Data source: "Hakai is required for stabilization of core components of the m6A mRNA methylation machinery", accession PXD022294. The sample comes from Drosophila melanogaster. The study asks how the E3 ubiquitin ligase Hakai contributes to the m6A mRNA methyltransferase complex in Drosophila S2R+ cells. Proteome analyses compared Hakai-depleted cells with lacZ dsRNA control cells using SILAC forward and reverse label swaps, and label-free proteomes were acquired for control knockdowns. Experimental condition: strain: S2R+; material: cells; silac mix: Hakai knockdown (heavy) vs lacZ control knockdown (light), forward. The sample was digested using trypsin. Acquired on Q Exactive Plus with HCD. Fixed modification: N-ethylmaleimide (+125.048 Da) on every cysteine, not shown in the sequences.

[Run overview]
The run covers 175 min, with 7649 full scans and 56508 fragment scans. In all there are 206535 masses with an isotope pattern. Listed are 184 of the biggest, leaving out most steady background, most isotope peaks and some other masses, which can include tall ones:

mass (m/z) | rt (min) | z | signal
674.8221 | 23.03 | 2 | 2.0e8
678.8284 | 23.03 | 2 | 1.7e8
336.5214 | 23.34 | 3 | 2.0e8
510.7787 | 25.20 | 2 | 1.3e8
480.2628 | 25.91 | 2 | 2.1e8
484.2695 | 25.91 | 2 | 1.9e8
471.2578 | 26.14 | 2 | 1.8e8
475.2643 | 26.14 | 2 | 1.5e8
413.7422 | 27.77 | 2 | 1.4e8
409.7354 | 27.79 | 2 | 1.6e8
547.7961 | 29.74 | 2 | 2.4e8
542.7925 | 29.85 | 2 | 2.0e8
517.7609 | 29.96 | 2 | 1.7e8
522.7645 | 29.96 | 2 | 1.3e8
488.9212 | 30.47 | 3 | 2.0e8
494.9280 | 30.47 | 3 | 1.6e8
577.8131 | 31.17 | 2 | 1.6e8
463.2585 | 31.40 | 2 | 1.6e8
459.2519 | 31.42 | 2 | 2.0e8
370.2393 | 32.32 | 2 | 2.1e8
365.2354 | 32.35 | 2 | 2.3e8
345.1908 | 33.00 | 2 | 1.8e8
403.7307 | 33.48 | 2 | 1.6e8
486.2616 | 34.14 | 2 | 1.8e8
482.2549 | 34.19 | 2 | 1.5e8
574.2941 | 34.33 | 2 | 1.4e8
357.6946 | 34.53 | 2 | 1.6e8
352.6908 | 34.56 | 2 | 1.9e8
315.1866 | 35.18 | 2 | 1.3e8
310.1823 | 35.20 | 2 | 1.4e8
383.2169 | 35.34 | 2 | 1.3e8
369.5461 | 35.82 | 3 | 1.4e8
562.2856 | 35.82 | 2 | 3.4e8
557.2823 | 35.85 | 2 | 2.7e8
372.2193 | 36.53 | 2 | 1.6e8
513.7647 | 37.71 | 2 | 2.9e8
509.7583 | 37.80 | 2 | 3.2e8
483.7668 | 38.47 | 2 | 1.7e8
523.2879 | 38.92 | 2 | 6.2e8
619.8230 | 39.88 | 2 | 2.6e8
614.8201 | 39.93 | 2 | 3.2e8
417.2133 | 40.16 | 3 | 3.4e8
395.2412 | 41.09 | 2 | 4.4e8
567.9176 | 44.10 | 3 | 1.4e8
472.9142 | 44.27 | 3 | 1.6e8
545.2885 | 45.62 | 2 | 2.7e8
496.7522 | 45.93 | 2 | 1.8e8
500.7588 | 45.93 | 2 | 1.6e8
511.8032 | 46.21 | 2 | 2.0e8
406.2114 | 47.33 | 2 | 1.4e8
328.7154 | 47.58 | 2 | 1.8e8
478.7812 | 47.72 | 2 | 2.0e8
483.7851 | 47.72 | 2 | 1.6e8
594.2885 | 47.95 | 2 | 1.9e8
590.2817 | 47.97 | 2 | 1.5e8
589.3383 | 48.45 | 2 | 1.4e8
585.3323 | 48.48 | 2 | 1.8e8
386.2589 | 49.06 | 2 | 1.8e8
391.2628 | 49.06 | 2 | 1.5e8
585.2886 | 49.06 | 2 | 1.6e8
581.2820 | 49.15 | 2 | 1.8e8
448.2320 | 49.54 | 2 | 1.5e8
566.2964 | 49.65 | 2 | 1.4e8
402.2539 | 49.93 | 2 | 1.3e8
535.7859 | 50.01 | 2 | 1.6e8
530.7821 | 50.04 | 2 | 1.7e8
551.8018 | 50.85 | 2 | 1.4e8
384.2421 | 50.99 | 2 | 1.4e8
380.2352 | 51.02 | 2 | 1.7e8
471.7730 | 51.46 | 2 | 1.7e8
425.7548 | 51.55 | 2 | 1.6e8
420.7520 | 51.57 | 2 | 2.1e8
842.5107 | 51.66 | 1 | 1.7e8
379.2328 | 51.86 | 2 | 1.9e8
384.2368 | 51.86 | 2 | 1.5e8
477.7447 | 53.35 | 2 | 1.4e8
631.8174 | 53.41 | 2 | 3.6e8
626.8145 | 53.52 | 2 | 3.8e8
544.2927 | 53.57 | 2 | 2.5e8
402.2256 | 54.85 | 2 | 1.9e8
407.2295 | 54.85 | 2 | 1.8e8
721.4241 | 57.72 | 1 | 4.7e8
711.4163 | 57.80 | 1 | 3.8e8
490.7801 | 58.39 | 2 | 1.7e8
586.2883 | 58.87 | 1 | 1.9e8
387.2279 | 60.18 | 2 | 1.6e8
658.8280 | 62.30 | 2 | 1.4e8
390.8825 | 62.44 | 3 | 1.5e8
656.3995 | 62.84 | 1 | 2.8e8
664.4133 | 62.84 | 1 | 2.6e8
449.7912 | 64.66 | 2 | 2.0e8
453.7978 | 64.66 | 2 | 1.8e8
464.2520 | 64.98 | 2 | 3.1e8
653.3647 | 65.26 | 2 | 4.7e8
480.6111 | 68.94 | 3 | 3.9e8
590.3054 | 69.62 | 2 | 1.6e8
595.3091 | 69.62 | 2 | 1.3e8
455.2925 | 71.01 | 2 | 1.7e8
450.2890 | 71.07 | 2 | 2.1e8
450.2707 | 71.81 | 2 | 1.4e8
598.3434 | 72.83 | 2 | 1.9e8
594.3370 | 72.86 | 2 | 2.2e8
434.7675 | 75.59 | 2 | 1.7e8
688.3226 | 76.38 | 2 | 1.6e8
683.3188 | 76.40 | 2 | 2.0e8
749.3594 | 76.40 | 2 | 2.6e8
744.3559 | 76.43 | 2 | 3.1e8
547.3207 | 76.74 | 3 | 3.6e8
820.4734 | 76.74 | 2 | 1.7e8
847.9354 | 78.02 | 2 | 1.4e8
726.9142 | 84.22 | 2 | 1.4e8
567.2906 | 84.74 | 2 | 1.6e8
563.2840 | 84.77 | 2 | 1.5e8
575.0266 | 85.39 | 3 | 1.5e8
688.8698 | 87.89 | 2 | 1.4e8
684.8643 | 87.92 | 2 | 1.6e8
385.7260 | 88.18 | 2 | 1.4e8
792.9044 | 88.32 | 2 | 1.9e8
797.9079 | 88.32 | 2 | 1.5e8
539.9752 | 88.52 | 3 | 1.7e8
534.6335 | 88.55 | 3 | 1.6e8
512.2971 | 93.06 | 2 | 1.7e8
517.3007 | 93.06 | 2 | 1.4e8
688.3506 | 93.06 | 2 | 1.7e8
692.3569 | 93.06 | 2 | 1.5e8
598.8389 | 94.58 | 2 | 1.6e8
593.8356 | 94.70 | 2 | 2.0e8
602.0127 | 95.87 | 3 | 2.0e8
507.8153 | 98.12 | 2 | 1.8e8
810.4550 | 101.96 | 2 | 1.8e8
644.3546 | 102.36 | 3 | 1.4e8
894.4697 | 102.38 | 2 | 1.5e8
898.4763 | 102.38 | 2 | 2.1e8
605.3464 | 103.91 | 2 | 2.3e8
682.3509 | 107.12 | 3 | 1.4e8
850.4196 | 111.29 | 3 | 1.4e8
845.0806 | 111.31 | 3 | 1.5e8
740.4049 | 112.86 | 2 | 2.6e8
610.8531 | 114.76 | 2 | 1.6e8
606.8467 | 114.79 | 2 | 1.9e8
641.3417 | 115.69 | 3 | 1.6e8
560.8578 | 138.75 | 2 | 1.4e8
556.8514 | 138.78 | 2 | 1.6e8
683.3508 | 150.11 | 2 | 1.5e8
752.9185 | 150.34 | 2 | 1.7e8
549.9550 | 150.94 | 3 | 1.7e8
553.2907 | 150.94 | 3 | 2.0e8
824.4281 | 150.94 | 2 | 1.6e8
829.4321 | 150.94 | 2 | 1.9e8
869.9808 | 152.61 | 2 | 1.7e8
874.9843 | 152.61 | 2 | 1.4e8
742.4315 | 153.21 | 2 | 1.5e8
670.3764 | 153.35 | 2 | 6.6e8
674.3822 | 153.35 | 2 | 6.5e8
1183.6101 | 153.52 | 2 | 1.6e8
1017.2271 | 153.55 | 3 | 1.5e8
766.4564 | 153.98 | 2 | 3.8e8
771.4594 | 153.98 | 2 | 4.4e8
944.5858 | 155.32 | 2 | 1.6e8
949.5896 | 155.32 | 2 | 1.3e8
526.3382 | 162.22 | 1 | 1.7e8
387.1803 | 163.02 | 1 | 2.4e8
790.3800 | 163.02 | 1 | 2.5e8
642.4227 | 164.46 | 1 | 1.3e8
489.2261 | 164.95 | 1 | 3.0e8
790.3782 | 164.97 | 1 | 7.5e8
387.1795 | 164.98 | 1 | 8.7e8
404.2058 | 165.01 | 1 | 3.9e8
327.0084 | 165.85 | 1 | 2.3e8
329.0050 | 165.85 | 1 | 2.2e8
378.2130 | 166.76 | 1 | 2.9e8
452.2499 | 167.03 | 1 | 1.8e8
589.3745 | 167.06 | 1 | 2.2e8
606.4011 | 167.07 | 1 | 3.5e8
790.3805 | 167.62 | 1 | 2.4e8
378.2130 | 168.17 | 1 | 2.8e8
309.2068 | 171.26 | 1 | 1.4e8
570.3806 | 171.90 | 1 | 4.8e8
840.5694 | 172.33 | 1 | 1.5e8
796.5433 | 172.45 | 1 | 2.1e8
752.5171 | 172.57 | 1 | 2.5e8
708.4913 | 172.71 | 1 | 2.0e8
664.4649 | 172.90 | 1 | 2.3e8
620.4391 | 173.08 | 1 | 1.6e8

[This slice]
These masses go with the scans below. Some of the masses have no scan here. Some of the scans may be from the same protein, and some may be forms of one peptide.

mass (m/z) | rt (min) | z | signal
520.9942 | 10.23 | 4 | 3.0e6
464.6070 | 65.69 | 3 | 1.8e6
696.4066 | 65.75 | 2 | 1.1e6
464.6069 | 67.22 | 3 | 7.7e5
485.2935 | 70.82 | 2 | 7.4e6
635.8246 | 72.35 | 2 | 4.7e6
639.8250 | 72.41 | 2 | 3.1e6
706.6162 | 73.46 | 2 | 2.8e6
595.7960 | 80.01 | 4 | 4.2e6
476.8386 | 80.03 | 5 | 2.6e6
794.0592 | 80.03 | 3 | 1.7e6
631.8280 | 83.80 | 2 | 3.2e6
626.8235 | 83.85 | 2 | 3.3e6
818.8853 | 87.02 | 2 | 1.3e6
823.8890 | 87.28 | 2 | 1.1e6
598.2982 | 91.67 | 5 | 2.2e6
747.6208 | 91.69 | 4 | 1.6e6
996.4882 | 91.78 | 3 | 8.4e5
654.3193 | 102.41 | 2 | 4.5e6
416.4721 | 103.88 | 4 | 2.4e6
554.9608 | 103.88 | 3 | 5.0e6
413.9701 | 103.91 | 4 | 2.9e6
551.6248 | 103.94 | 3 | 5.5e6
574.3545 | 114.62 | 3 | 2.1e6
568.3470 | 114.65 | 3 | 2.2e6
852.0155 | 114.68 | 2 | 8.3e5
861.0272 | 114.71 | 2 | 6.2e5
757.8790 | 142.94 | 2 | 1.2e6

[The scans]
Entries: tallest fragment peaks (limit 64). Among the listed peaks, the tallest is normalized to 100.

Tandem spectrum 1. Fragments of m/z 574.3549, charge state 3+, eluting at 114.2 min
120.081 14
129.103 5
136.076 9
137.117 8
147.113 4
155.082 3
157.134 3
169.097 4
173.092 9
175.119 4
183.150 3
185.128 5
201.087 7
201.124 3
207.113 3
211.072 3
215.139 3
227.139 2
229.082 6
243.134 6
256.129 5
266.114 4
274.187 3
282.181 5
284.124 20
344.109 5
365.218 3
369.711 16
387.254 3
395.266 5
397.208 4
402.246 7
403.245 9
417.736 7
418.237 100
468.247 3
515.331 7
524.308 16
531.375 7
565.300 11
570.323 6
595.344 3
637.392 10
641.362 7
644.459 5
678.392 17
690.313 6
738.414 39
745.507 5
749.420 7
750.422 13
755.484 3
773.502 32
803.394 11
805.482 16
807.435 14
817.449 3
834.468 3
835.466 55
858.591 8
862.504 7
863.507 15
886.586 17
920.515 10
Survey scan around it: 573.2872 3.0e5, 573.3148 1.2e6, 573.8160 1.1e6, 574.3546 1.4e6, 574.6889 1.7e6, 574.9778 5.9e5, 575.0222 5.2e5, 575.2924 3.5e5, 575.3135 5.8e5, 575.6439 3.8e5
Rank 1: K[Label:13C(6)15N(2)]IPAILEIPPASLGQR[Label:13C(6)15N(4)]
Reliability: 99%
From: RE12073p (Trabd, Q9VG01)
Assignments: 169.097 internal PA; 185.128 y1; 201.124 internal SL; 215.139 internal LE-CO; 243.134 internal LE; 256.129 internal PAS; 282.181 internal IPA; 369.711 y7^2; 387.254 b7^2; 395.266 internal IPAI; 418.237 y8^2; 524.308 internal PAILE; 531.375 b5; 570.323 y5; 637.392 internal PAILEI; 641.362 y6; 644.459 b6; 738.414 y7; 745.507 a7; 755.484 b7-H2O; 773.502 b7; 817.449 y8-H2O; 835.466 y8; 858.591 a8; 886.586 b8

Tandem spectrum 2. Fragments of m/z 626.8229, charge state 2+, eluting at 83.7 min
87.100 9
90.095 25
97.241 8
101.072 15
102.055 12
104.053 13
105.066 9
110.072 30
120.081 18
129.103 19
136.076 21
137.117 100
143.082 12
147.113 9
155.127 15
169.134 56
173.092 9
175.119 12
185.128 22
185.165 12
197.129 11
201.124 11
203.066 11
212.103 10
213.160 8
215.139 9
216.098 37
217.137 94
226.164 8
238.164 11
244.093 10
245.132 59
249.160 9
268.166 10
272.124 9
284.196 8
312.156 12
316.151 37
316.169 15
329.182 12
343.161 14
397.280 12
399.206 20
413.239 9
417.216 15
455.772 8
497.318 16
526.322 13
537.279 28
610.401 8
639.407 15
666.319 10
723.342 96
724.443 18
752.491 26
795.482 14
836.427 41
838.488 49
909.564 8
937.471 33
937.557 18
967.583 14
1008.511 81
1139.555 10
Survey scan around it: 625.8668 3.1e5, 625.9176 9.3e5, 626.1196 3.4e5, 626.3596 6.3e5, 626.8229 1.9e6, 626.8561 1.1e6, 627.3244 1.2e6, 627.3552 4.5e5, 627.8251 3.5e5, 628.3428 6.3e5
Rank 1: IMATLGEGTFGR
Reliability: 99%
From: Serine/threonine-protein kinase Doa (Doa, P49762)
Assignments: 102.055 imm(E); 104.053 imm(M); 120.081 imm(F); 175.119 y1; 217.137 a2; 244.093 internal GEG; 245.132 b2; 316.169 b3; 399.206 b4-H2O; 417.216 b4; 537.279 y5; 666.319 y6; 723.342 y7; 836.427 y8; 937.471 y9; 1008.511 y10; 1139.555 y11

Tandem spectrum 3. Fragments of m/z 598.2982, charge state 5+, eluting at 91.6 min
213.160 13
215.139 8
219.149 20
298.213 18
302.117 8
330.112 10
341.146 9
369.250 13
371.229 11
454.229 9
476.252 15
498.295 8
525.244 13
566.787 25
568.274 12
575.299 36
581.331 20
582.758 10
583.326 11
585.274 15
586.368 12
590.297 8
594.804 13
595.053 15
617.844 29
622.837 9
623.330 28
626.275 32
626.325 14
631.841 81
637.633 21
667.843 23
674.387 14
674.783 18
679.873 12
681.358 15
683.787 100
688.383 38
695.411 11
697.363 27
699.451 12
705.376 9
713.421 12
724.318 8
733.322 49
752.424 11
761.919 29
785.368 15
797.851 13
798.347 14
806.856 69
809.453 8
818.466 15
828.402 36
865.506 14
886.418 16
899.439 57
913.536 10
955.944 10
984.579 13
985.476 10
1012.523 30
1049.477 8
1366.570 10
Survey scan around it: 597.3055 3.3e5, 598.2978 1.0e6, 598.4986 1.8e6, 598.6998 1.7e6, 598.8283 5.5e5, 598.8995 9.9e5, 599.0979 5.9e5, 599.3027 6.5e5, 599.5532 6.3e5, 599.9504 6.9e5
Rank 1: LTHTDLKPENILFVDSDYTSHYNHK
Reliability: 99%
From: Serine/threonine-protein kinase Doa (Doa, P49762)
Assignments: 215.139 b2; 341.146 internal PEN; 454.229 internal PENI; 525.244 y8^2; 566.787 b10-NH3^2; 568.274 b5; 575.299 b10^2; 582.758 y9^2; 622.837 b11-H2O^2; 623.330 b11-NH3^2; 626.275 y10^2; 631.841 b11^2; 674.783 y11-H2O^2; 679.873 b12-NH3^2; 681.358 b6; 683.787 y11^2; 688.383 b12^2; 724.318 y12-H2O^2; 733.322 y12^2; 761.919 b13^2; 785.368 y6; 797.851 y13-H2O^2; 798.347 y13-NH3^2; 806.856 y13^2; 809.453 b7; 886.418 y7; 1049.477 y8; 1366.570 y11

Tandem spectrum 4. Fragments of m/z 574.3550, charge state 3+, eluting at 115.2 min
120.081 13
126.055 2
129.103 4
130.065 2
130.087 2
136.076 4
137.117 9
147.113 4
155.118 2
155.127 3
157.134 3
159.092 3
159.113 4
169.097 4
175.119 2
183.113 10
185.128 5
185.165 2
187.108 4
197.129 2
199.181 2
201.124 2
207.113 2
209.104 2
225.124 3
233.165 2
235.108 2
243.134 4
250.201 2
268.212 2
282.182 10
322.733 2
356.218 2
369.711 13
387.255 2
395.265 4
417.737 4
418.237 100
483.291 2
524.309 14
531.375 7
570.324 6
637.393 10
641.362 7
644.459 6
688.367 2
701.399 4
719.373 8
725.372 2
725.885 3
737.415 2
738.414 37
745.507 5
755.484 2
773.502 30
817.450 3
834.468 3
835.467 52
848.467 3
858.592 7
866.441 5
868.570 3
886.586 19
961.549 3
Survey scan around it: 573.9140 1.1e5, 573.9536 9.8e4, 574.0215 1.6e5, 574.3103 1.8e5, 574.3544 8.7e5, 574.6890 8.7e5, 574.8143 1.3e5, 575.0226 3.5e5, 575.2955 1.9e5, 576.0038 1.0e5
Same precursor as scan 1. The peaks in common include that scan's b8, y1, y5, y6, y7, y7^2, y8 and y8^2.
Rank 1: K[Label:13C(6)15N(2)]IPAILEIPPASLGQR[Label:13C(6)15N(4)]
Reliability: 99%
From: RE12073p (Trabd, Q9VG01)
Assignments: 169.097 internal PA; 183.113 internal SL-H2O; 185.128 y1; 201.124 internal SL; 225.124 internal LE-H2O; 243.134 internal LE; 250.201 b2; 282.182 internal IPA; 322.733 b6^2; 356.218 internal ILE; 369.711 y7^2; 387.255 b7^2; 395.265 internal IPAI; 418.237 y8^2; 483.291 y4; 524.309 internal PAILE; 531.375 b5; 570.324 y5; 637.393 internal PAILEI; 641.362 y6; 644.459 b6; 738.414 y7; 745.507 a7; 773.502 b7; 817.450 y8-H2O; 835.467 y8; 858.592 a8; 868.570 b8-H2O; 886.586 b8

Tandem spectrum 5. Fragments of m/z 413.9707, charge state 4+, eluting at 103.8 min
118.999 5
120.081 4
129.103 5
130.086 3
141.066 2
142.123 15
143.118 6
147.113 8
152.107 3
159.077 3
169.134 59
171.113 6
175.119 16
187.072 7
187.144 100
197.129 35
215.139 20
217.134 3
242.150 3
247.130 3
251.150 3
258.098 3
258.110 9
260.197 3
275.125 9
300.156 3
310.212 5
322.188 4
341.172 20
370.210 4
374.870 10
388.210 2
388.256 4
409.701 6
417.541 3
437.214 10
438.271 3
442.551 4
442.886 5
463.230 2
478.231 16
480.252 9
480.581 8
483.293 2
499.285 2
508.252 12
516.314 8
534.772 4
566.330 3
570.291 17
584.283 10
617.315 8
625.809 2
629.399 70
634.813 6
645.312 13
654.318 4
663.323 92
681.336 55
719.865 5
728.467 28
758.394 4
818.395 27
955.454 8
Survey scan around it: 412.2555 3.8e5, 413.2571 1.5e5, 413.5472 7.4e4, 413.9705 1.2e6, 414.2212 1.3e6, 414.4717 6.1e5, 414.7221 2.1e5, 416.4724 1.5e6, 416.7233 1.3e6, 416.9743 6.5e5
Rank 1: ITLGEALHHPFFDR
Reliability: 99%
From: Serine/threonine-protein kinase Doa (Doa, P49762)
Assignments: 120.081 imm(F); 143.118 internal LG-CO; 159.077 internal GE-CO; 171.113 internal LG; 175.119 y1; 187.072 internal GE; 187.144 a2; 197.129 b2-H2O; 215.139 b2; 247.130 internal HH-CO; 251.150 internal LH; 258.110 internal GEA; 275.125 internal HH; 300.156 internal LGE; 310.212 b3-H2O; 322.188 internal ALH; 341.172 y5^2; 388.210 internal LHH; 409.701 y6^2; 437.214 y3; 442.551 y11^3; 442.886 y11^3 iso1; 478.231 y7^2; 534.772 y8^2; 570.291 y9^2; 584.283 y4; 625.809 y10-H2O^2; 634.813 y10^2; 654.318 y11-H2O^2; 663.323 y11^2; 681.336 y5; 719.865 y12^2; 818.395 y6; 955.454 y7

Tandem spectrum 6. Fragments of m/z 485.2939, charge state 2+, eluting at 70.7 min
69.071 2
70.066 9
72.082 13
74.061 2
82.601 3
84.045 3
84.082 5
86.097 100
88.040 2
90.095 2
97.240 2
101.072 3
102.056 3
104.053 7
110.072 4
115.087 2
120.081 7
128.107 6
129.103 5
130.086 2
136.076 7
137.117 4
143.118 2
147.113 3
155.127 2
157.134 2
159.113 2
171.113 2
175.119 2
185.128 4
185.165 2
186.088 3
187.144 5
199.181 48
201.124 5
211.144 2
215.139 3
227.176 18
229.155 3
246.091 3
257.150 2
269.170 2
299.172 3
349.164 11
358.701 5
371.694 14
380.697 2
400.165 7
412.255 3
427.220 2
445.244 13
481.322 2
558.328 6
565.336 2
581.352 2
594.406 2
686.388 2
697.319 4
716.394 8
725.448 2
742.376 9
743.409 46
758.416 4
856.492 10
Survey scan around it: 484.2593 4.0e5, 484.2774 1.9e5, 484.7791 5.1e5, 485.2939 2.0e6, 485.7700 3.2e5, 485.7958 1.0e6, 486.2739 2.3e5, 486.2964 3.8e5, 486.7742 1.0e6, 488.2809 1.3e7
Rank 1: ILGQIPYR[Label:13C(6)15N(4)]
Reliability: 99%
From: Serine/threonine-protein kinase Doa (Doa, P49762)
Assignments: 70.066 imm(P); 84.045 imm(Q-NH3); 86.097 imm(L/I); 101.072 imm(Q); 136.076 imm(Y); 143.118 internal LG-CO; 171.113 internal LG; 185.128 y1; 186.088 internal GQ; 199.181 a2; 211.144 internal IP; 227.176 b2; 299.172 internal LGQ; 412.255 b4; 445.244 y3; 558.328 y4; 686.388 y5; 743.409 y6; 856.492 y7

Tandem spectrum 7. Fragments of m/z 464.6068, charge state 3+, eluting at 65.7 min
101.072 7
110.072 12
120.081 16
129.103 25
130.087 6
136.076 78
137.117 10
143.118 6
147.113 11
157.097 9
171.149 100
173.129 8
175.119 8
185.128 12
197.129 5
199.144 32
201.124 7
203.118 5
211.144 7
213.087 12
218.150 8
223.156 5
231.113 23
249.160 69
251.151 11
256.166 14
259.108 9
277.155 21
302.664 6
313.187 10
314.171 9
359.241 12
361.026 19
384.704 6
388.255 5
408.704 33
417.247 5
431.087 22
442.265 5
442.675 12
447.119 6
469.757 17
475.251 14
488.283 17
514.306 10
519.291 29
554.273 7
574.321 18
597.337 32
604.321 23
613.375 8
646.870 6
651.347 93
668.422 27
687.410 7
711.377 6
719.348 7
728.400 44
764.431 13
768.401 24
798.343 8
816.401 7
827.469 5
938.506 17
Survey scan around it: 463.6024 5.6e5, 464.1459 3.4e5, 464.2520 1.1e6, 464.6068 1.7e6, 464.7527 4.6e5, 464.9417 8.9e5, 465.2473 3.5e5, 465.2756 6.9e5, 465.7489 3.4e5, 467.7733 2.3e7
Rank 1: VVGVVGIGHAN[Deamidated]GIAK
Reliability: 95%
From: RE12073p (Trabd, Q9VG01)
Assignments: 110.072 imm(H); 129.103 y1-H2O; 130.087 y1-NH3; 147.113 y1; 171.149 a2; 199.144 b2; 201.124 y2-NH3; 218.150 y2; 256.166 b3; 313.187 internal GVVG; 384.704 y8^2; 388.255 y4; 469.757 y10^2; 519.291 y11^2; 574.321 y6; 597.337 y13^2; 646.870 y14^2; 711.377 y7; 768.401 y8; 938.506 y10

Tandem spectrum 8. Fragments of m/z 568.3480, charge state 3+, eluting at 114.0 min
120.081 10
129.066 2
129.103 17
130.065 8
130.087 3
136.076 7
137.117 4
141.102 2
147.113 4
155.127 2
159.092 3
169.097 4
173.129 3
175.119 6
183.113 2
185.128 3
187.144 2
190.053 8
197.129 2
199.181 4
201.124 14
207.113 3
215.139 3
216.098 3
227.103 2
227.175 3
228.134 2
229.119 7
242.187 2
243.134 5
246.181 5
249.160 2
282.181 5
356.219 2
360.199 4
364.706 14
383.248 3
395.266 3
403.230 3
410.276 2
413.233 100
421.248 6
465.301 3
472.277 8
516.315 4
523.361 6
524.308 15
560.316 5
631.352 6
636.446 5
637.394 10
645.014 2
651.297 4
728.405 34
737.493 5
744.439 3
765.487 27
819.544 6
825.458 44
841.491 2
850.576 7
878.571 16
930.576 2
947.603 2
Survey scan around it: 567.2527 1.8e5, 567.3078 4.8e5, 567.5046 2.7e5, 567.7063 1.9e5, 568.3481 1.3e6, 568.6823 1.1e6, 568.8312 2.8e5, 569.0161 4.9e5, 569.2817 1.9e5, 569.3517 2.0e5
Rank 1: KIPAILEIPPASLGQR
Reliability: 99%
From: RE12073p (Trabd, Q9VG01)
Assignments: 141.102 internal PA-CO; 169.097 internal PA; 173.129 internal SL-CO; 175.119 y1; 183.113 internal SL-H2O; 185.128 internal AI; 197.129 b4-NH3^2; 199.181 internal IL-CO; 201.124 internal SL; 215.139 internal LE-CO; 227.175 internal IL; 242.187 b2; 243.134 internal LE; 282.181 internal IPA; 356.219 internal ILE; 360.199 y3; 364.706 y7^2; 383.248 b7^2; 395.266 internal IPAI; 410.276 b4; 413.233 y8^2; 523.361 b5; 524.308 internal PAILE; 560.316 y5; 631.352 y6; 636.446 b6; 637.394 internal PAILEI; 728.405 y7; 737.493 a7; 765.487 b7; 825.458 y8; 850.576 a8; 878.571 b8

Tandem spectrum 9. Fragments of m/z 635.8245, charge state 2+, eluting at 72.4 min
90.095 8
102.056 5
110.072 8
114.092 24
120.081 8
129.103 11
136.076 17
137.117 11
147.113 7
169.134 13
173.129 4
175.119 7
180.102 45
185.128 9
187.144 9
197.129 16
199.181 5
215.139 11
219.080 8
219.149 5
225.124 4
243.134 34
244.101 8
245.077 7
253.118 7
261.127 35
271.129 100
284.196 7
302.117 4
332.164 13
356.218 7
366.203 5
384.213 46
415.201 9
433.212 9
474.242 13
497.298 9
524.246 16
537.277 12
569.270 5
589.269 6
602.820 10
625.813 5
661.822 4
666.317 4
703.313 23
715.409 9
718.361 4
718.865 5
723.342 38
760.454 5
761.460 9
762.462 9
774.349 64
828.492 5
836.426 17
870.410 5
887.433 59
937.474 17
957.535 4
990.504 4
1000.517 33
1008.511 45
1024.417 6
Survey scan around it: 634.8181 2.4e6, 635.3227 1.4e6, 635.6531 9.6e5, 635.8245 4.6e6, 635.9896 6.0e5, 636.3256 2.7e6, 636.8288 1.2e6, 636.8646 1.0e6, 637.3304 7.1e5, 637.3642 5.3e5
Rank 1: IM[Oxidation]ATLGEGTFGR picked at isotope +2
Reliability: 99%
From: Serine/threonine-protein kinase Doa (Doa, P49762)
Assignments: 102.056 imm(E); 120.081 imm(F); 175.119 y1; 197.129 b2-CH4SO; 261.127 b2; 332.164 b3; 415.201 b4-H2O; 433.212 b4; 537.277 y5; 569.270 y11-H2O^2; 602.820 precursor-CH4SO^2; 625.813 precursor-H2O^2; 666.317 y6; 723.342 y7; 836.426 y8; 937.474 y9; 990.504 y10-H2O; 1008.511 y10

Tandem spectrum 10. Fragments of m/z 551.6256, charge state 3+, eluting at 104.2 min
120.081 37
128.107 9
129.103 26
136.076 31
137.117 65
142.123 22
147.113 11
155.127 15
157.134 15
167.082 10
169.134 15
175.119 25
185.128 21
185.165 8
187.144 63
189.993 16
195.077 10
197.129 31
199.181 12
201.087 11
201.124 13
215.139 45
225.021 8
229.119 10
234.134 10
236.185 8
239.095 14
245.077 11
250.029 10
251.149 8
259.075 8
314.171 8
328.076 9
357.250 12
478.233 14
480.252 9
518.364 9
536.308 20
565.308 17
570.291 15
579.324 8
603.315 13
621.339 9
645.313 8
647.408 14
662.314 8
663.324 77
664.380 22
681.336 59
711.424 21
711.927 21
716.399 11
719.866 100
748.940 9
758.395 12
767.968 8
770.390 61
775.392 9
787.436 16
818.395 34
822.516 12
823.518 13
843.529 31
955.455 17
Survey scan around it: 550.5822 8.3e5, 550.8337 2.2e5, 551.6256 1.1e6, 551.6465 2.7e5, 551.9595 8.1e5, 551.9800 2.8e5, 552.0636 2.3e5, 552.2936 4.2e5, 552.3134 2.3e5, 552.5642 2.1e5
The same neutral mass as scan 5, at another charge and at about the same time. Recurring here: that scan's y1, y5, y6, y7, y7^2, y9^2, y11^2 and y12^2.
Rank 1: ITLGEALHHPFFDR
Reliability: 99%
From: Serine/threonine-protein kinase Doa (Doa, P49762)
Assignments: 120.081 imm(F); 157.134 internal AL-CO; 175.119 y1; 185.128 internal AL; 187.144 a2; 197.129 b2-H2O; 201.087 internal EA; 215.139 b2; 251.149 internal LH; 314.171 internal EAL; 478.233 y7^2; 570.291 y9^2; 663.324 y11^2; 681.336 y5; 719.866 y12^2; 770.390 y13^2; 818.395 y6; 955.455 y7

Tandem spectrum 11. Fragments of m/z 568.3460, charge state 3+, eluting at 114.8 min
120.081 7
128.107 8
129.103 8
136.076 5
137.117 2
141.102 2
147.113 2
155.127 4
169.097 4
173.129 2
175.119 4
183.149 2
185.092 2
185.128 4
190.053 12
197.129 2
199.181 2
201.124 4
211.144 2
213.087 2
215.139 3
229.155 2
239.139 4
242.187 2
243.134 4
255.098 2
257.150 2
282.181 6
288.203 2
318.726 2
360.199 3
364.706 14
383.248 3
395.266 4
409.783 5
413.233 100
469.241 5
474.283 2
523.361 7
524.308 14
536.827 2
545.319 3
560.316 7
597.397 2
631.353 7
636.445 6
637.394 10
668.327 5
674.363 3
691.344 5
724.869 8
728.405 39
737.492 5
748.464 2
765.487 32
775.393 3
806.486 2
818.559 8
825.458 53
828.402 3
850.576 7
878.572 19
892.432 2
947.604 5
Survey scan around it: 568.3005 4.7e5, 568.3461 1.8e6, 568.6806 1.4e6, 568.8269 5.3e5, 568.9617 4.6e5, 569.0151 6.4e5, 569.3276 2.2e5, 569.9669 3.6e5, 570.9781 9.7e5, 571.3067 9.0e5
The same precursor as scan 8. Recurring here: that scan's y1, y3, y5, y6, y7, y7^2, y8 and y8^2.
Rank 1: KIPAILEIPPASLGQR
Reliability: 99%
From: RE12073p (Trabd, Q9VG01)
Assignments: 141.102 internal PA-CO; 169.097 internal PA; 173.129 internal SL-CO; 175.119 y1; 183.149 internal IP-CO; 185.128 internal AI; 197.129 b4-NH3^2; 201.124 internal SL; 211.144 internal IP; 215.139 internal LE-CO; 242.187 b2; 243.134 internal LE; 282.181 internal IPA; 318.726 b6^2; 360.199 y3; 364.706 y7^2; 383.248 b7^2; 395.266 internal IPAI; 413.233 y8^2; 523.361 b5; 524.308 internal PAILE; 560.316 y5; 631.353 y6; 636.445 b6; 637.394 internal PAILEI; 728.405 y7; 737.492 a7; 748.464 b7-NH3; 765.487 b7; 825.458 y8; 850.576 a8; 878.572 b8

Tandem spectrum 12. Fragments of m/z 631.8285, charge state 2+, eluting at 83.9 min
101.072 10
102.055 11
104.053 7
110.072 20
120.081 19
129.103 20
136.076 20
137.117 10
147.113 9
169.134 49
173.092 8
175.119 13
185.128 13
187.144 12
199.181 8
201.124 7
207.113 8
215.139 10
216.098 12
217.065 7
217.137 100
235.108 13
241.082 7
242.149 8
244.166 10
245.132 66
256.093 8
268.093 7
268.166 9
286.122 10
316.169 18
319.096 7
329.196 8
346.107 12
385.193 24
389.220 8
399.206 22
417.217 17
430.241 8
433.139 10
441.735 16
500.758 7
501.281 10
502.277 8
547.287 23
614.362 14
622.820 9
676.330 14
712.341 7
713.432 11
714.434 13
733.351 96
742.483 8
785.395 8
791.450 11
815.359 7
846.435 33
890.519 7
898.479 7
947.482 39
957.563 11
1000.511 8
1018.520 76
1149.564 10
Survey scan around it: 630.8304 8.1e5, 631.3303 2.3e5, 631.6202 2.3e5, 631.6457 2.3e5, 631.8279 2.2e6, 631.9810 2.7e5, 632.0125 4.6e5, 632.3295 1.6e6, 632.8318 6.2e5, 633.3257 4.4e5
Relative to scan 2, this peptide measures about 10.01 Da heavier. Recurring here: scan 2's b2, b3 and b4. Moved by the same mass: scan 2's y1 to 185.128, y5 to 547.287, y6 to 676.330, y7 to 733.351, y8 to 846.435.
Rank 1: IMATLGEGTFGR[Label:13C(6)15N(4)]
Reliability: 99%
From: Serine/threonine-protein kinase Doa (Doa, P49762)
Assignments: 102.055 imm(E); 104.053 imm(M); 120.081 imm(F); 173.092 internal AT; 185.128 y1; 187.144 internal TL-CO; 215.139 internal TL; 217.137 a2; 242.149 y2; 245.132 b2; 316.169 b3; 389.220 y3; 399.206 b4-H2O; 417.217 b4; 500.758 y10-H2O^2; 547.287 y5; 622.820 precursor-H2O^2; 676.330 y6; 733.351 y7; 846.435 y8; 947.482 y9; 1000.511 y10-H2O; 1018.520 y10; 1149.564 y11

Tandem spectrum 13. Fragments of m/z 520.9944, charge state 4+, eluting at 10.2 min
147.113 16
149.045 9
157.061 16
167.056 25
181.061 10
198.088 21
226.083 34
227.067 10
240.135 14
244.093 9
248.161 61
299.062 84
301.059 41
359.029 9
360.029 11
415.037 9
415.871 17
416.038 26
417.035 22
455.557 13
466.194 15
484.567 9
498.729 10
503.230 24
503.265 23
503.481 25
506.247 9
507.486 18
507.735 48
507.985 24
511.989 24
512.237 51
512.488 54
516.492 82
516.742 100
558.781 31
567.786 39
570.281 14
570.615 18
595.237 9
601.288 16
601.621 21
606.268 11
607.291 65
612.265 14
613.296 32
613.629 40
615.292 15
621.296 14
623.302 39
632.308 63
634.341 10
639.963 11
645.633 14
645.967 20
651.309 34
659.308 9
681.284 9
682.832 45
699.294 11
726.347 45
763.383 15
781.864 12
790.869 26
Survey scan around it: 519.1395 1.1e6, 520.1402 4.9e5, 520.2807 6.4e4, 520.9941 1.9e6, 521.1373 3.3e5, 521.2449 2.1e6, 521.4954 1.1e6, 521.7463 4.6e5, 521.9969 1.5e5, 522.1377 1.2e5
Rank 1: not identified

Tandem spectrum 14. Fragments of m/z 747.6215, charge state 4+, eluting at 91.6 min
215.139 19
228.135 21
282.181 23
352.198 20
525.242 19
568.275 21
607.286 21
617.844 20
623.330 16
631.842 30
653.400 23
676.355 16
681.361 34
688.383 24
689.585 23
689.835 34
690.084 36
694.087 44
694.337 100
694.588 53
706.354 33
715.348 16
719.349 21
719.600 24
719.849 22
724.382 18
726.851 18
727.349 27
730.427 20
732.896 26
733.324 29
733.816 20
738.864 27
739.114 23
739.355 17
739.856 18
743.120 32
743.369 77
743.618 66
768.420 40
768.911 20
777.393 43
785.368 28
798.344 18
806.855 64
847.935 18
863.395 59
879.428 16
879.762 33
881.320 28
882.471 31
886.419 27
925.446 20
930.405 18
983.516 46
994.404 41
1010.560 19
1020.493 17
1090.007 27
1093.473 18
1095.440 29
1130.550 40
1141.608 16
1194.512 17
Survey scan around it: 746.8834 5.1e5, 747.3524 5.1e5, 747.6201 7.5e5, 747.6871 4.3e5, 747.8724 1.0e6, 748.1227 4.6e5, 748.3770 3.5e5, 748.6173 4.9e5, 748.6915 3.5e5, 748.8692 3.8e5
The same neutral mass as scan 3, at another charge and at about the same time. The peaks in common include scan 3's b6, b11^2, b12^2, y6, y7, y8^2, y12^2 and y13^2.
Rank 1: LTHTDLKPENILFVDSDYTSHYNHK
Reliability: 90%
From: Serine/threonine-protein kinase Doa (Doa, P49762)
Assignments: 215.139 b2; 352.198 b3; 525.242 y8^2; 568.275 b5; 623.330 b11-NH3^2; 631.842 b11^2; 681.361 b6; 688.383 b12^2; 694.087 y23^4; 694.337 y23^4 iso1; 694.588 y23^4 iso2; 719.349 y24^4; 719.600 y24^4 iso1; 719.849 y24^4 iso2; 733.324 y12^2; 743.120 precursor-H2O^4; 743.369 precursor-NH3^4; 743.618 precursor-NH3^4 iso1; 785.368 y6; 798.344 y13-NH3^2; 806.855 y13^2; 863.395 y14^2; 879.428 y22^3; 879.762 y22^3 iso1; 886.419 y7; 1090.007 y18^2

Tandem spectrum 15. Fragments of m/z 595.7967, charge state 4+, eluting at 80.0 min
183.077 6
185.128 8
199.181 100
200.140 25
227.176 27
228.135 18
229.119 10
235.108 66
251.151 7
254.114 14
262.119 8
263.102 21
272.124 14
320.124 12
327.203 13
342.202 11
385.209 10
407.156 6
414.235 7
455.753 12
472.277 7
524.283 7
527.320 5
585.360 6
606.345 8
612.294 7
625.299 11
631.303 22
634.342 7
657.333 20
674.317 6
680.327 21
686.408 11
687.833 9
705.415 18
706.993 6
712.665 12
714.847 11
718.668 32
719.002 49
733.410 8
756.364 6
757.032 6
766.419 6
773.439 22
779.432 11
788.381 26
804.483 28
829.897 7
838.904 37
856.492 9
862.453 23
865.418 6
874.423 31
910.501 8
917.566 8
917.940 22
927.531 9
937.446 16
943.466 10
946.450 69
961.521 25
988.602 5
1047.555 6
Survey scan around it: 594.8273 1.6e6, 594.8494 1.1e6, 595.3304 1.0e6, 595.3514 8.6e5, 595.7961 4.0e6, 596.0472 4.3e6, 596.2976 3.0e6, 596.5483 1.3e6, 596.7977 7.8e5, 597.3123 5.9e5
Rank 1: LIDFGSATFDHEHHSTIVSTR[Label:13C(6)15N(4)]
Reliability: 99%
From: Serine/threonine-protein kinase Doa (Doa, P49762)
Assignments: 185.128 y1; 199.181 a2; 227.176 b2; 229.119 internal ID; 235.108 internal DF-CO; 263.102 internal DF; 320.124 internal DFG; 342.202 b3; 407.156 internal DFGS; 455.753 y8^2; 472.277 y4; 524.283 y9^2; 585.360 y5; 612.294 y16^3; 631.303 y17^3; 657.333 y11^2; 680.327 y18^3; 686.408 y6; 714.847 y12^2; 718.668 y19^3; 719.002 y19^3 iso1; 756.364 y20^3; 773.439 y7; 788.381 y13^2; 829.897 y14-H2O^2; 838.904 y14^2; 865.418 y15-H2O^2; 874.423 y15^2; 910.501 y8; 917.940 y16^2; 937.446 y17-H2O^2; 946.450 y17^2; 1047.555 y9

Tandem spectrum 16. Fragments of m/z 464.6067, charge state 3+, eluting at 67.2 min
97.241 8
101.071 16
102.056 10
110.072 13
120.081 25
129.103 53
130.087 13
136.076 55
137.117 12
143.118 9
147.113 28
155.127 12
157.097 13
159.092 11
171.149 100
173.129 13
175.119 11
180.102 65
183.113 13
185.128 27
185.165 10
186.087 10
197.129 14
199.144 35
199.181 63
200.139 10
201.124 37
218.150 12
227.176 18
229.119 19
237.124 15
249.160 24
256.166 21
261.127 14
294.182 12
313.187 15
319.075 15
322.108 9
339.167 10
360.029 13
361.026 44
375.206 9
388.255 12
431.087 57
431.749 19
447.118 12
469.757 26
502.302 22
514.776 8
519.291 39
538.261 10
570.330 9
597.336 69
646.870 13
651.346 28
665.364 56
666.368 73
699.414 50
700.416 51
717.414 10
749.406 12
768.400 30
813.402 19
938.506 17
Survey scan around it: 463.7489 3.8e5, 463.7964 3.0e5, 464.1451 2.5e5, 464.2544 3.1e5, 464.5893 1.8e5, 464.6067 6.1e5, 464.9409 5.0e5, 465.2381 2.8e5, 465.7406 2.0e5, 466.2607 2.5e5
The same precursor as scan 7. Recurring here: scan 7's y2, y4, y8, y10, y10^2, y11^2, y13^2 and y14^2.
Rank 1: VVGVVGIGHAN[Deamidated]GIAK
Reliability: 50%
From: RE12073p (Trabd, Q9VG01), if the peptide is right
Assignments: 110.072 imm(H); 129.103 y1-H2O; 130.087 y1-NH3; 147.113 y1; 171.149 a2; 199.144 b2; 200.139 y2-H2O; 201.124 y2-NH3; 218.150 y2; 256.166 b3; 313.187 internal GVVG; 388.255 y4; 469.757 y10^2; 519.291 y11^2; 597.336 y13^2; 646.870 y14^2; 768.400 y8; 938.506 y10

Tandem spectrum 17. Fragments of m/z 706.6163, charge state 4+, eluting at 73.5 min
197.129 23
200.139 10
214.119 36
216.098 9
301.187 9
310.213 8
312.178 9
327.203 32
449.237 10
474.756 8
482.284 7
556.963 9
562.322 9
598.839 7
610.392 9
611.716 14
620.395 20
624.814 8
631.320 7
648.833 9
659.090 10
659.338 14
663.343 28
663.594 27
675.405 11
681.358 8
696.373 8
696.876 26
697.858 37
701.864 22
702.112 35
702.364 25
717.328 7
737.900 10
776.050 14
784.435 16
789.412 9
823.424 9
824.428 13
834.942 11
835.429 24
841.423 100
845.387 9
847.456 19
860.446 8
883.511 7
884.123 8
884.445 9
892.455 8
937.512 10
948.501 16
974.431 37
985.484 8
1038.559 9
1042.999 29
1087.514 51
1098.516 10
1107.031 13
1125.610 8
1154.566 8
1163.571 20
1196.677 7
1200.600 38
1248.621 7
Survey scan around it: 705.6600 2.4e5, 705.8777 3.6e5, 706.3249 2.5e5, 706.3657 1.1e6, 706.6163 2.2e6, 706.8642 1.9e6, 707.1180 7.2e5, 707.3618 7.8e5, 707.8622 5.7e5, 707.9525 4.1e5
Rank 1: TAKPVIQDDADGHLIYHTGDILHHR picked at isotope +1
Reliability: 99%
From: Serine/threonine-protein kinase Doa (Doa, P49762)
Assignments: 197.129 internal PV; 200.139 internal AK; 301.187 b3; 310.213 internal PVI; 312.178 y2; 449.237 y3; 474.756 y8^2; 556.963 y14^3; 562.322 y4; 610.392 b6; 624.814 y10^2; 631.320 y22^4; 659.338 b18^3; 663.343 y23^4; 663.594 y23^4 iso1; 675.405 y5; 681.358 y11^2; 701.864 precursor-H2O^4; 702.112 precursor-NH3^4; 702.364 precursor-NH3^4 iso1; 737.900 y12^2; 776.050 y20^3; 834.942 y14^2; 841.423 y22^3; 847.456 y7; 860.446 b16-H2O^2; 884.123 y23^3; 892.455 y15^2; 948.501 y8; 985.484 y17^2; 1042.999 y18^2; 1098.516 y19-NH3^2; 1107.031 y19^2; 1154.566 b11; 1163.571 y20^2; 1248.621 y10

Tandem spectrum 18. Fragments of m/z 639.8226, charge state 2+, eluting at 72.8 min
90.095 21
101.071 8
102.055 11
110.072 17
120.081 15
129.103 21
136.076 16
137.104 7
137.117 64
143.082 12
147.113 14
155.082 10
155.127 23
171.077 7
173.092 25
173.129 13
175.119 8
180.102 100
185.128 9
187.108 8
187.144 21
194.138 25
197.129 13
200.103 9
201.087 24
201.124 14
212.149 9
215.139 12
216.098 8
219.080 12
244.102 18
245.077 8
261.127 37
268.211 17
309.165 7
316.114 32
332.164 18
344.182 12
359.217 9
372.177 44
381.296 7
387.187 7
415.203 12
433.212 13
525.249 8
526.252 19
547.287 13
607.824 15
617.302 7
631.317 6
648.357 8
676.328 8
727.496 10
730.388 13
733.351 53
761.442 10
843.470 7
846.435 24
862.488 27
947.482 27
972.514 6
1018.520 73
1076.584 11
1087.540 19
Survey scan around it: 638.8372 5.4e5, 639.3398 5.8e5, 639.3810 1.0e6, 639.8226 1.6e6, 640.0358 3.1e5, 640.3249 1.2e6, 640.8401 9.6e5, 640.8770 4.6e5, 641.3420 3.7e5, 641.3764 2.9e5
Against scan 12, the neutral mass is about 15.99 Da heavier. The peaks in common include scan 12's y1, y5, y6, y7, y8, y9 and y10. Moved by the same mass: scan 12's b2 to 261.127, b3 to 332.164, b4 to 433.212.
Rank 1: IM[Oxidation]ATLGEGTFGR[Label:13C(6)15N(4)]
Reliability: 99%
From: Serine/threonine-protein kinase Doa (Doa, P49762)
Assignments: 102.055 imm(E); 120.081 imm(F); 185.128 y1; 197.129 b2-CH4SO; 261.127 b2; 332.164 b3; 415.203 b4-H2O; 433.212 b4; 547.287 y5; 607.824 precursor-CH4SO^2; 676.328 y6; 733.351 y7; 846.435 y8; 947.482 y9; 1018.520 y10

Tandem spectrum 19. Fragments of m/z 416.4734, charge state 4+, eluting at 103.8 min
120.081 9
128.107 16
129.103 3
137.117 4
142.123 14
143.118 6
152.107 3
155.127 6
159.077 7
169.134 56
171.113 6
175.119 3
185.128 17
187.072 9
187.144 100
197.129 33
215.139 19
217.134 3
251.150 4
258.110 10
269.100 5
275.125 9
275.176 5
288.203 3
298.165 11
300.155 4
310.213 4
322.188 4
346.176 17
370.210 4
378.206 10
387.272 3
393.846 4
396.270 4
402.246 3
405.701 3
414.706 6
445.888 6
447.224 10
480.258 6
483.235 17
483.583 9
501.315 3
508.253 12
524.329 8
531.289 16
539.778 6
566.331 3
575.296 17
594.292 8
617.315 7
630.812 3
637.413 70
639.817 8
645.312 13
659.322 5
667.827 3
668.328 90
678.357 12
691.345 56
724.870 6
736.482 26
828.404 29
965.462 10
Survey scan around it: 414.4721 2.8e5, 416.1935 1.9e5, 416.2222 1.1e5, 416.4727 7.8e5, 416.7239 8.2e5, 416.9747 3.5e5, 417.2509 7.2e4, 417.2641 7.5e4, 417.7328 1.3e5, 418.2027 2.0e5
Against scan 10, the neutral mass is about 10.01 Da heavier. The peaks in common include that scan's b2. Shifted by that mass, divided by the ion's charge: scan 10's y1 to 185.128, y5 to 691.345, y6 to 828.404, y7 to 965.462, y7^2 to 483.235.
Rank 1: ITLGEALHHPFFDR[Label:13C(6)15N(4)]
Reliability: 99%
From: Serine/threonine-protein kinase Doa (Doa, P49762)
Assignments: 120.081 imm(F); 143.118 internal LG-CO; 159.077 internal GE-CO; 171.113 internal LG; 185.128 y1; 187.072 internal GE; 187.144 a2; 197.129 b2-H2O; 215.139 b2; 251.150 internal LH; 258.110 internal GEA; 275.125 internal HH; 300.155 y2; 310.213 b3-H2O; 322.188 internal ALH; 346.176 y5^2; 405.701 y6-H2O^2; 414.706 y6^2; 445.888 y11^3; 447.224 y3; 483.235 y7^2; 483.583 y12^3; 539.778 y8^2; 575.296 y9^2; 594.292 y4; 630.812 y10-H2O^2; 639.817 y10^2; 659.322 y11-H2O^2; 668.328 y11^2; 691.345 y5; 724.870 y12^2; 828.404 y6; 965.462 y7

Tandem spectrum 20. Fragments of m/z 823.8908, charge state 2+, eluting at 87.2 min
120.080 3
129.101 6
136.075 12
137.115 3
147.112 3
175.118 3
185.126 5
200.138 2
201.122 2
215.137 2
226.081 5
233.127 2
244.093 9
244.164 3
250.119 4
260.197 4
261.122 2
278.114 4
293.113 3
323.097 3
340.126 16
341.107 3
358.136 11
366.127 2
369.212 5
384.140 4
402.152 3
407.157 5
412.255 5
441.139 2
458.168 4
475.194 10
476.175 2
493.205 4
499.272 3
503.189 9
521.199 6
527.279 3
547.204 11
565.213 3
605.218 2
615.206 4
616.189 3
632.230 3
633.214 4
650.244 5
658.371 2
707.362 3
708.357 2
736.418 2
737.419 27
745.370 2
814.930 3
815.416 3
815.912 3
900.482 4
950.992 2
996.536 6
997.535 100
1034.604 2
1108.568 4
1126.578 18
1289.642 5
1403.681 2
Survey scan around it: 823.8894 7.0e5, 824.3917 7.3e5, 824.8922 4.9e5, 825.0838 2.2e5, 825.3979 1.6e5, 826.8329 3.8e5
Rank 1: ENNYEPYPLDQVR[Label:13C(6)15N(4)]
Reliability: 99%
From: Serine/threonine-protein kinase Doa (Doa, P49762)
Assignments: 136.075 imm(Y); 185.126 y1; 226.081 b2-H2O; 233.127 internal PY-CO; 244.093 b2; 250.119 internal NY-CO; 261.122 internal PY; 278.114 internal NY; 293.113 internal YE; 340.126 b3-H2O; 341.107 b3-NH3; 358.136 b3; 369.212 y6^2; 407.157 internal NYE; 412.255 y3; 493.205 a4; 499.272 y8^2; 503.189 b4-H2O; 521.199 b4; 527.279 y4; 632.230 b5-H2O; 633.214 b5-NH3; 650.244 b5; 737.419 y6; 900.482 y7; 997.535 y8; 1108.568 y9-H2O; 1126.578 y9; 1289.642 y10; 1403.681 y11

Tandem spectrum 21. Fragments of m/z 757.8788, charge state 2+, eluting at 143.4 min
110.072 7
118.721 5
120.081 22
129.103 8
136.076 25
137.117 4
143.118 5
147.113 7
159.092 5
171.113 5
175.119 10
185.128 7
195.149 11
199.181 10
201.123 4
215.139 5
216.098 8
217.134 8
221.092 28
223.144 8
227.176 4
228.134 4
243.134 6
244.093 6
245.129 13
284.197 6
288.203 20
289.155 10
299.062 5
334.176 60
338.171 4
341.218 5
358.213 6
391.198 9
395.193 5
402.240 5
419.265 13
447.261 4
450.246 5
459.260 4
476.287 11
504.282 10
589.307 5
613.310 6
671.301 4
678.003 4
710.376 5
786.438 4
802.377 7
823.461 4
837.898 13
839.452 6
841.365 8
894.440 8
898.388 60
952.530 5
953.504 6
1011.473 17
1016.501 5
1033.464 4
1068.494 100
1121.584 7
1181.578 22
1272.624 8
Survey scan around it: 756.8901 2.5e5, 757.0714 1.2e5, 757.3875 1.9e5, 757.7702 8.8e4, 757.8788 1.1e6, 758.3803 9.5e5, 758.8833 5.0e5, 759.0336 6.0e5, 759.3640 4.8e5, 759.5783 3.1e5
Rank 1: YGLIGLGCYGAFR
Reliability: 99%
From: RE12073p (Trabd, Q9VG01)
Assignments: 120.081 imm(F); 136.076 imm(Y); 143.118 internal GL-CO; 171.113 internal GL; 175.119 y1; 199.181 internal LI-CO; 221.092 b2; 227.176 internal LI; 228.134 internal GLG; 284.197 internal GLI; 334.176 b3; 341.218 internal GLIG; 419.265 a4; 447.261 b4; 450.246 y4; 476.287 a5; 504.282 b5; 613.310 y5; 841.365 y6; 898.388 y7; 1011.473 y8; 1068.494 y9; 1181.578 y10

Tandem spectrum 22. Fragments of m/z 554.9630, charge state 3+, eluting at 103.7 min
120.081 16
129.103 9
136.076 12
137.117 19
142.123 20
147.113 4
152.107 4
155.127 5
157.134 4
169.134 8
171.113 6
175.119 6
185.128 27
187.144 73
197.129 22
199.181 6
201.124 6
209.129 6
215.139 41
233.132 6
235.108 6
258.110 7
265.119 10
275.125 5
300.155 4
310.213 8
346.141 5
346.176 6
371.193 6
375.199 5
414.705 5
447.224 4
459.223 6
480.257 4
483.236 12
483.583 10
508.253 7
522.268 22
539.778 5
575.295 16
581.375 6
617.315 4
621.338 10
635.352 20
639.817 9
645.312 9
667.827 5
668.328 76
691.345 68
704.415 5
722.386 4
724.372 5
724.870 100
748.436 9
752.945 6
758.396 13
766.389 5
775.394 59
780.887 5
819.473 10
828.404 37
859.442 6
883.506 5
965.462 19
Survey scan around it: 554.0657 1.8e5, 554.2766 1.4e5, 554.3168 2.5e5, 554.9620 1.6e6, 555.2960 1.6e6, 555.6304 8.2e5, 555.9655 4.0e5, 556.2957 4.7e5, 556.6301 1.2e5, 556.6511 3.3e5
Same neutral mass as scan 19, in a different charge state and at about the same time. The peaks in common include that scan's y7, y7^2, y8^2, y9^2, y10^2, y11^2, y12^2 and y12^3.
Rank 1: ITLGEALHHPFFDR[Label:13C(6)15N(4)]
Reliability: 99%
From: Serine/threonine-protein kinase Doa (Doa, P49762)
Assignments: 120.081 imm(F); 171.113 internal LG; 185.128 y1; 187.144 a2; 197.129 b2-H2O; 215.139 b2; 258.110 internal GEA; 275.125 internal HH; 300.155 y2; 310.213 b3-H2O; 346.176 y5^2; 371.193 internal LGEA; 414.705 y6^2; 447.224 y3; 483.236 y7^2; 483.583 y12^3; 539.778 y8^2; 575.295 y9^2; 639.817 y10^2; 668.328 y11^2; 691.345 y5; 724.870 y12^2; 766.389 y13-H2O^2; 775.394 y13^2; 828.404 y6; 965.462 y7

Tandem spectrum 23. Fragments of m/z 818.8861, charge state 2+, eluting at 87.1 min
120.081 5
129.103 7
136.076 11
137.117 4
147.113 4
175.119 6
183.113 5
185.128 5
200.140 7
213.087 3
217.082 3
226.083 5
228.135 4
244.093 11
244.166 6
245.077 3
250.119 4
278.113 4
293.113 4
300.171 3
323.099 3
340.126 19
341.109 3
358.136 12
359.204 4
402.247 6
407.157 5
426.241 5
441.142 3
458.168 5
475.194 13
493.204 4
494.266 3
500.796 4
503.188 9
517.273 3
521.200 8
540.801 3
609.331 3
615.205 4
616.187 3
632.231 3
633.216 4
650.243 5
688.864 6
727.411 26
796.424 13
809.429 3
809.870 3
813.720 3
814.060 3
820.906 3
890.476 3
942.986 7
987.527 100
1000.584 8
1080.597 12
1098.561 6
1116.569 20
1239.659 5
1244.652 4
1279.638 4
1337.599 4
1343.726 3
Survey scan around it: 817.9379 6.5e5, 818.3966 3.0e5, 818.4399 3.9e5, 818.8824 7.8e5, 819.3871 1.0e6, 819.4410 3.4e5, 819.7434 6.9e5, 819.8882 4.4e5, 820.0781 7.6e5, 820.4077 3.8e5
Compared with scan 20, this peptide measures about 10.01 Da lighter. Shared peaks include that scan's b2, b3, b4 and b5. Moved by the same mass: that scan's y1 to 175.119, y3 to 402.247, y4 to 517.273, y6 to 727.411, y7 to 890.476.
Rank 1: ENNYEPYPLDQVR
Reliability: 99%
From: Serine/threonine-protein kinase Doa (Doa, P49762)
Assignments: 136.076 imm(Y); 175.119 y1; 200.140 internal QV-CO; 226.083 b2-H2O; 228.135 internal QV; 244.093 b2; 250.119 internal NY-CO; 278.113 internal NY; 293.113 internal YE; 340.126 b3-H2O; 341.109 b3-NH3; 358.136 b3; 402.247 y3; 407.157 internal NYE; 493.204 a4; 494.266 y8^2; 503.188 b4-H2O; 517.273 y4; 521.200 b4; 632.231 b5-H2O; 633.216 b5-NH3; 650.243 b5; 727.411 y6; 890.476 y7; 987.527 y8; 1098.561 y9-H2O; 1116.569 y9; 1279.638 y10

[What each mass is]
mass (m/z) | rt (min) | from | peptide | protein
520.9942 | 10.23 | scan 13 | unknown | -
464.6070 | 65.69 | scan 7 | VVGVVGIGHAN[Deamidated]GIAK | Trabd
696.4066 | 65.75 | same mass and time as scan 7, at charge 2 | VVGVVGIGHAN[Deamidated]GIAK | Trabd
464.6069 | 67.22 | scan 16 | VVGVVGIGHAN[Deamidated]GIAK (uncertain) | Trabd, if the peptide is right
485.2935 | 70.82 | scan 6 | ILGQIPYR[Label:13C(6)15N(4)] | Doa
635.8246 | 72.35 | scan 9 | IM[Oxidation]ATLGEGTFGR picked at isotope +2 | Doa
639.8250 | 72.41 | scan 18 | IM[Oxidation]ATLGEGTFGR[Label:13C(6)15N(4)] | Doa
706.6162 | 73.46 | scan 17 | TAKPVIQDDADGHLIYHTGDILHHR picked at isotope +1 | Doa
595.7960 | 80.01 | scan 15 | LIDFGSATFDHEHHSTIVSTR[Label:13C(6)15N(4)] | Doa
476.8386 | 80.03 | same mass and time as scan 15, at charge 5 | LIDFGSATFDHEHHSTIVSTR[Label:13C(6)15N(4)] | Doa
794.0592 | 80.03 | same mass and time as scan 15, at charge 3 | LIDFGSATFDHEHHSTIVSTR[Label:13C(6)15N(4)] | Doa
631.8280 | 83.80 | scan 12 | IMATLGEGTFGR[Label:13C(6)15N(4)] | Doa
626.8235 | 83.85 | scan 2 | IMATLGEGTFGR | Doa
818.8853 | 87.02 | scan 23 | ENNYEPYPLDQVR | Doa
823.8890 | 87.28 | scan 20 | ENNYEPYPLDQVR[Label:13C(6)15N(4)] | Doa
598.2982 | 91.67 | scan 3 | LTHTDLKPENILFVDSDYTSHYNHK | Doa
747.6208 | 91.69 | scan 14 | LTHTDLKPENILFVDSDYTSHYNHK | Doa
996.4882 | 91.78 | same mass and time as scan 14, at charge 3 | LTHTDLKPENILFVDSDYTSHYNHK | Doa
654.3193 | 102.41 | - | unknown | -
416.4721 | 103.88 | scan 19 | ITLGEALHHPFFDR[Label:13C(6)15N(4)] | Doa
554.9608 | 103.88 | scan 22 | ITLGEALHHPFFDR[Label:13C(6)15N(4)] | Doa
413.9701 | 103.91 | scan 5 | ITLGEALHHPFFDR | Doa
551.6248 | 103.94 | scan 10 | ITLGEALHHPFFDR | Doa
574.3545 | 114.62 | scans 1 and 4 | K[Label:13C(6)15N(2)]IPAILEIPPASLGQR[Label:13C(6)15N(4)] | Trabd
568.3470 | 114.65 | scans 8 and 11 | KIPAILEIPPASLGQR | Trabd
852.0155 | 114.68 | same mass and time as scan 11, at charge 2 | KIPAILEIPPASLGQR | Trabd
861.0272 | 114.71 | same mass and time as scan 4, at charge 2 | K[Label:13C(6)15N(2)]IPAILEIPPASLGQR[Label:13C(6)15N(4)] | Trabd
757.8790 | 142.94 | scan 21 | YGLIGLGCYGAFR | Trabd

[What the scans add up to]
- Scans 1, 4, 7, 8, 11 and 21: 3 peptides of RE12073p (Trabd, Q9VG01). These scans cover residues 464-478, 487-502 and 510-522 of its 532 residues. Scan 16 may belong here too.
- Scans 2, 3, 5, 6, 9, 10, 12, 14, 15, 17, 18, 19, 20, 22 and 23: 7 peptides of Serine/threonine-protein kinase Doa (Doa, P49762). These scans cover residues 454-478, 481-492, 571-583, 601-625, 640-660, 711-718 and 788-801 of its 832 residues.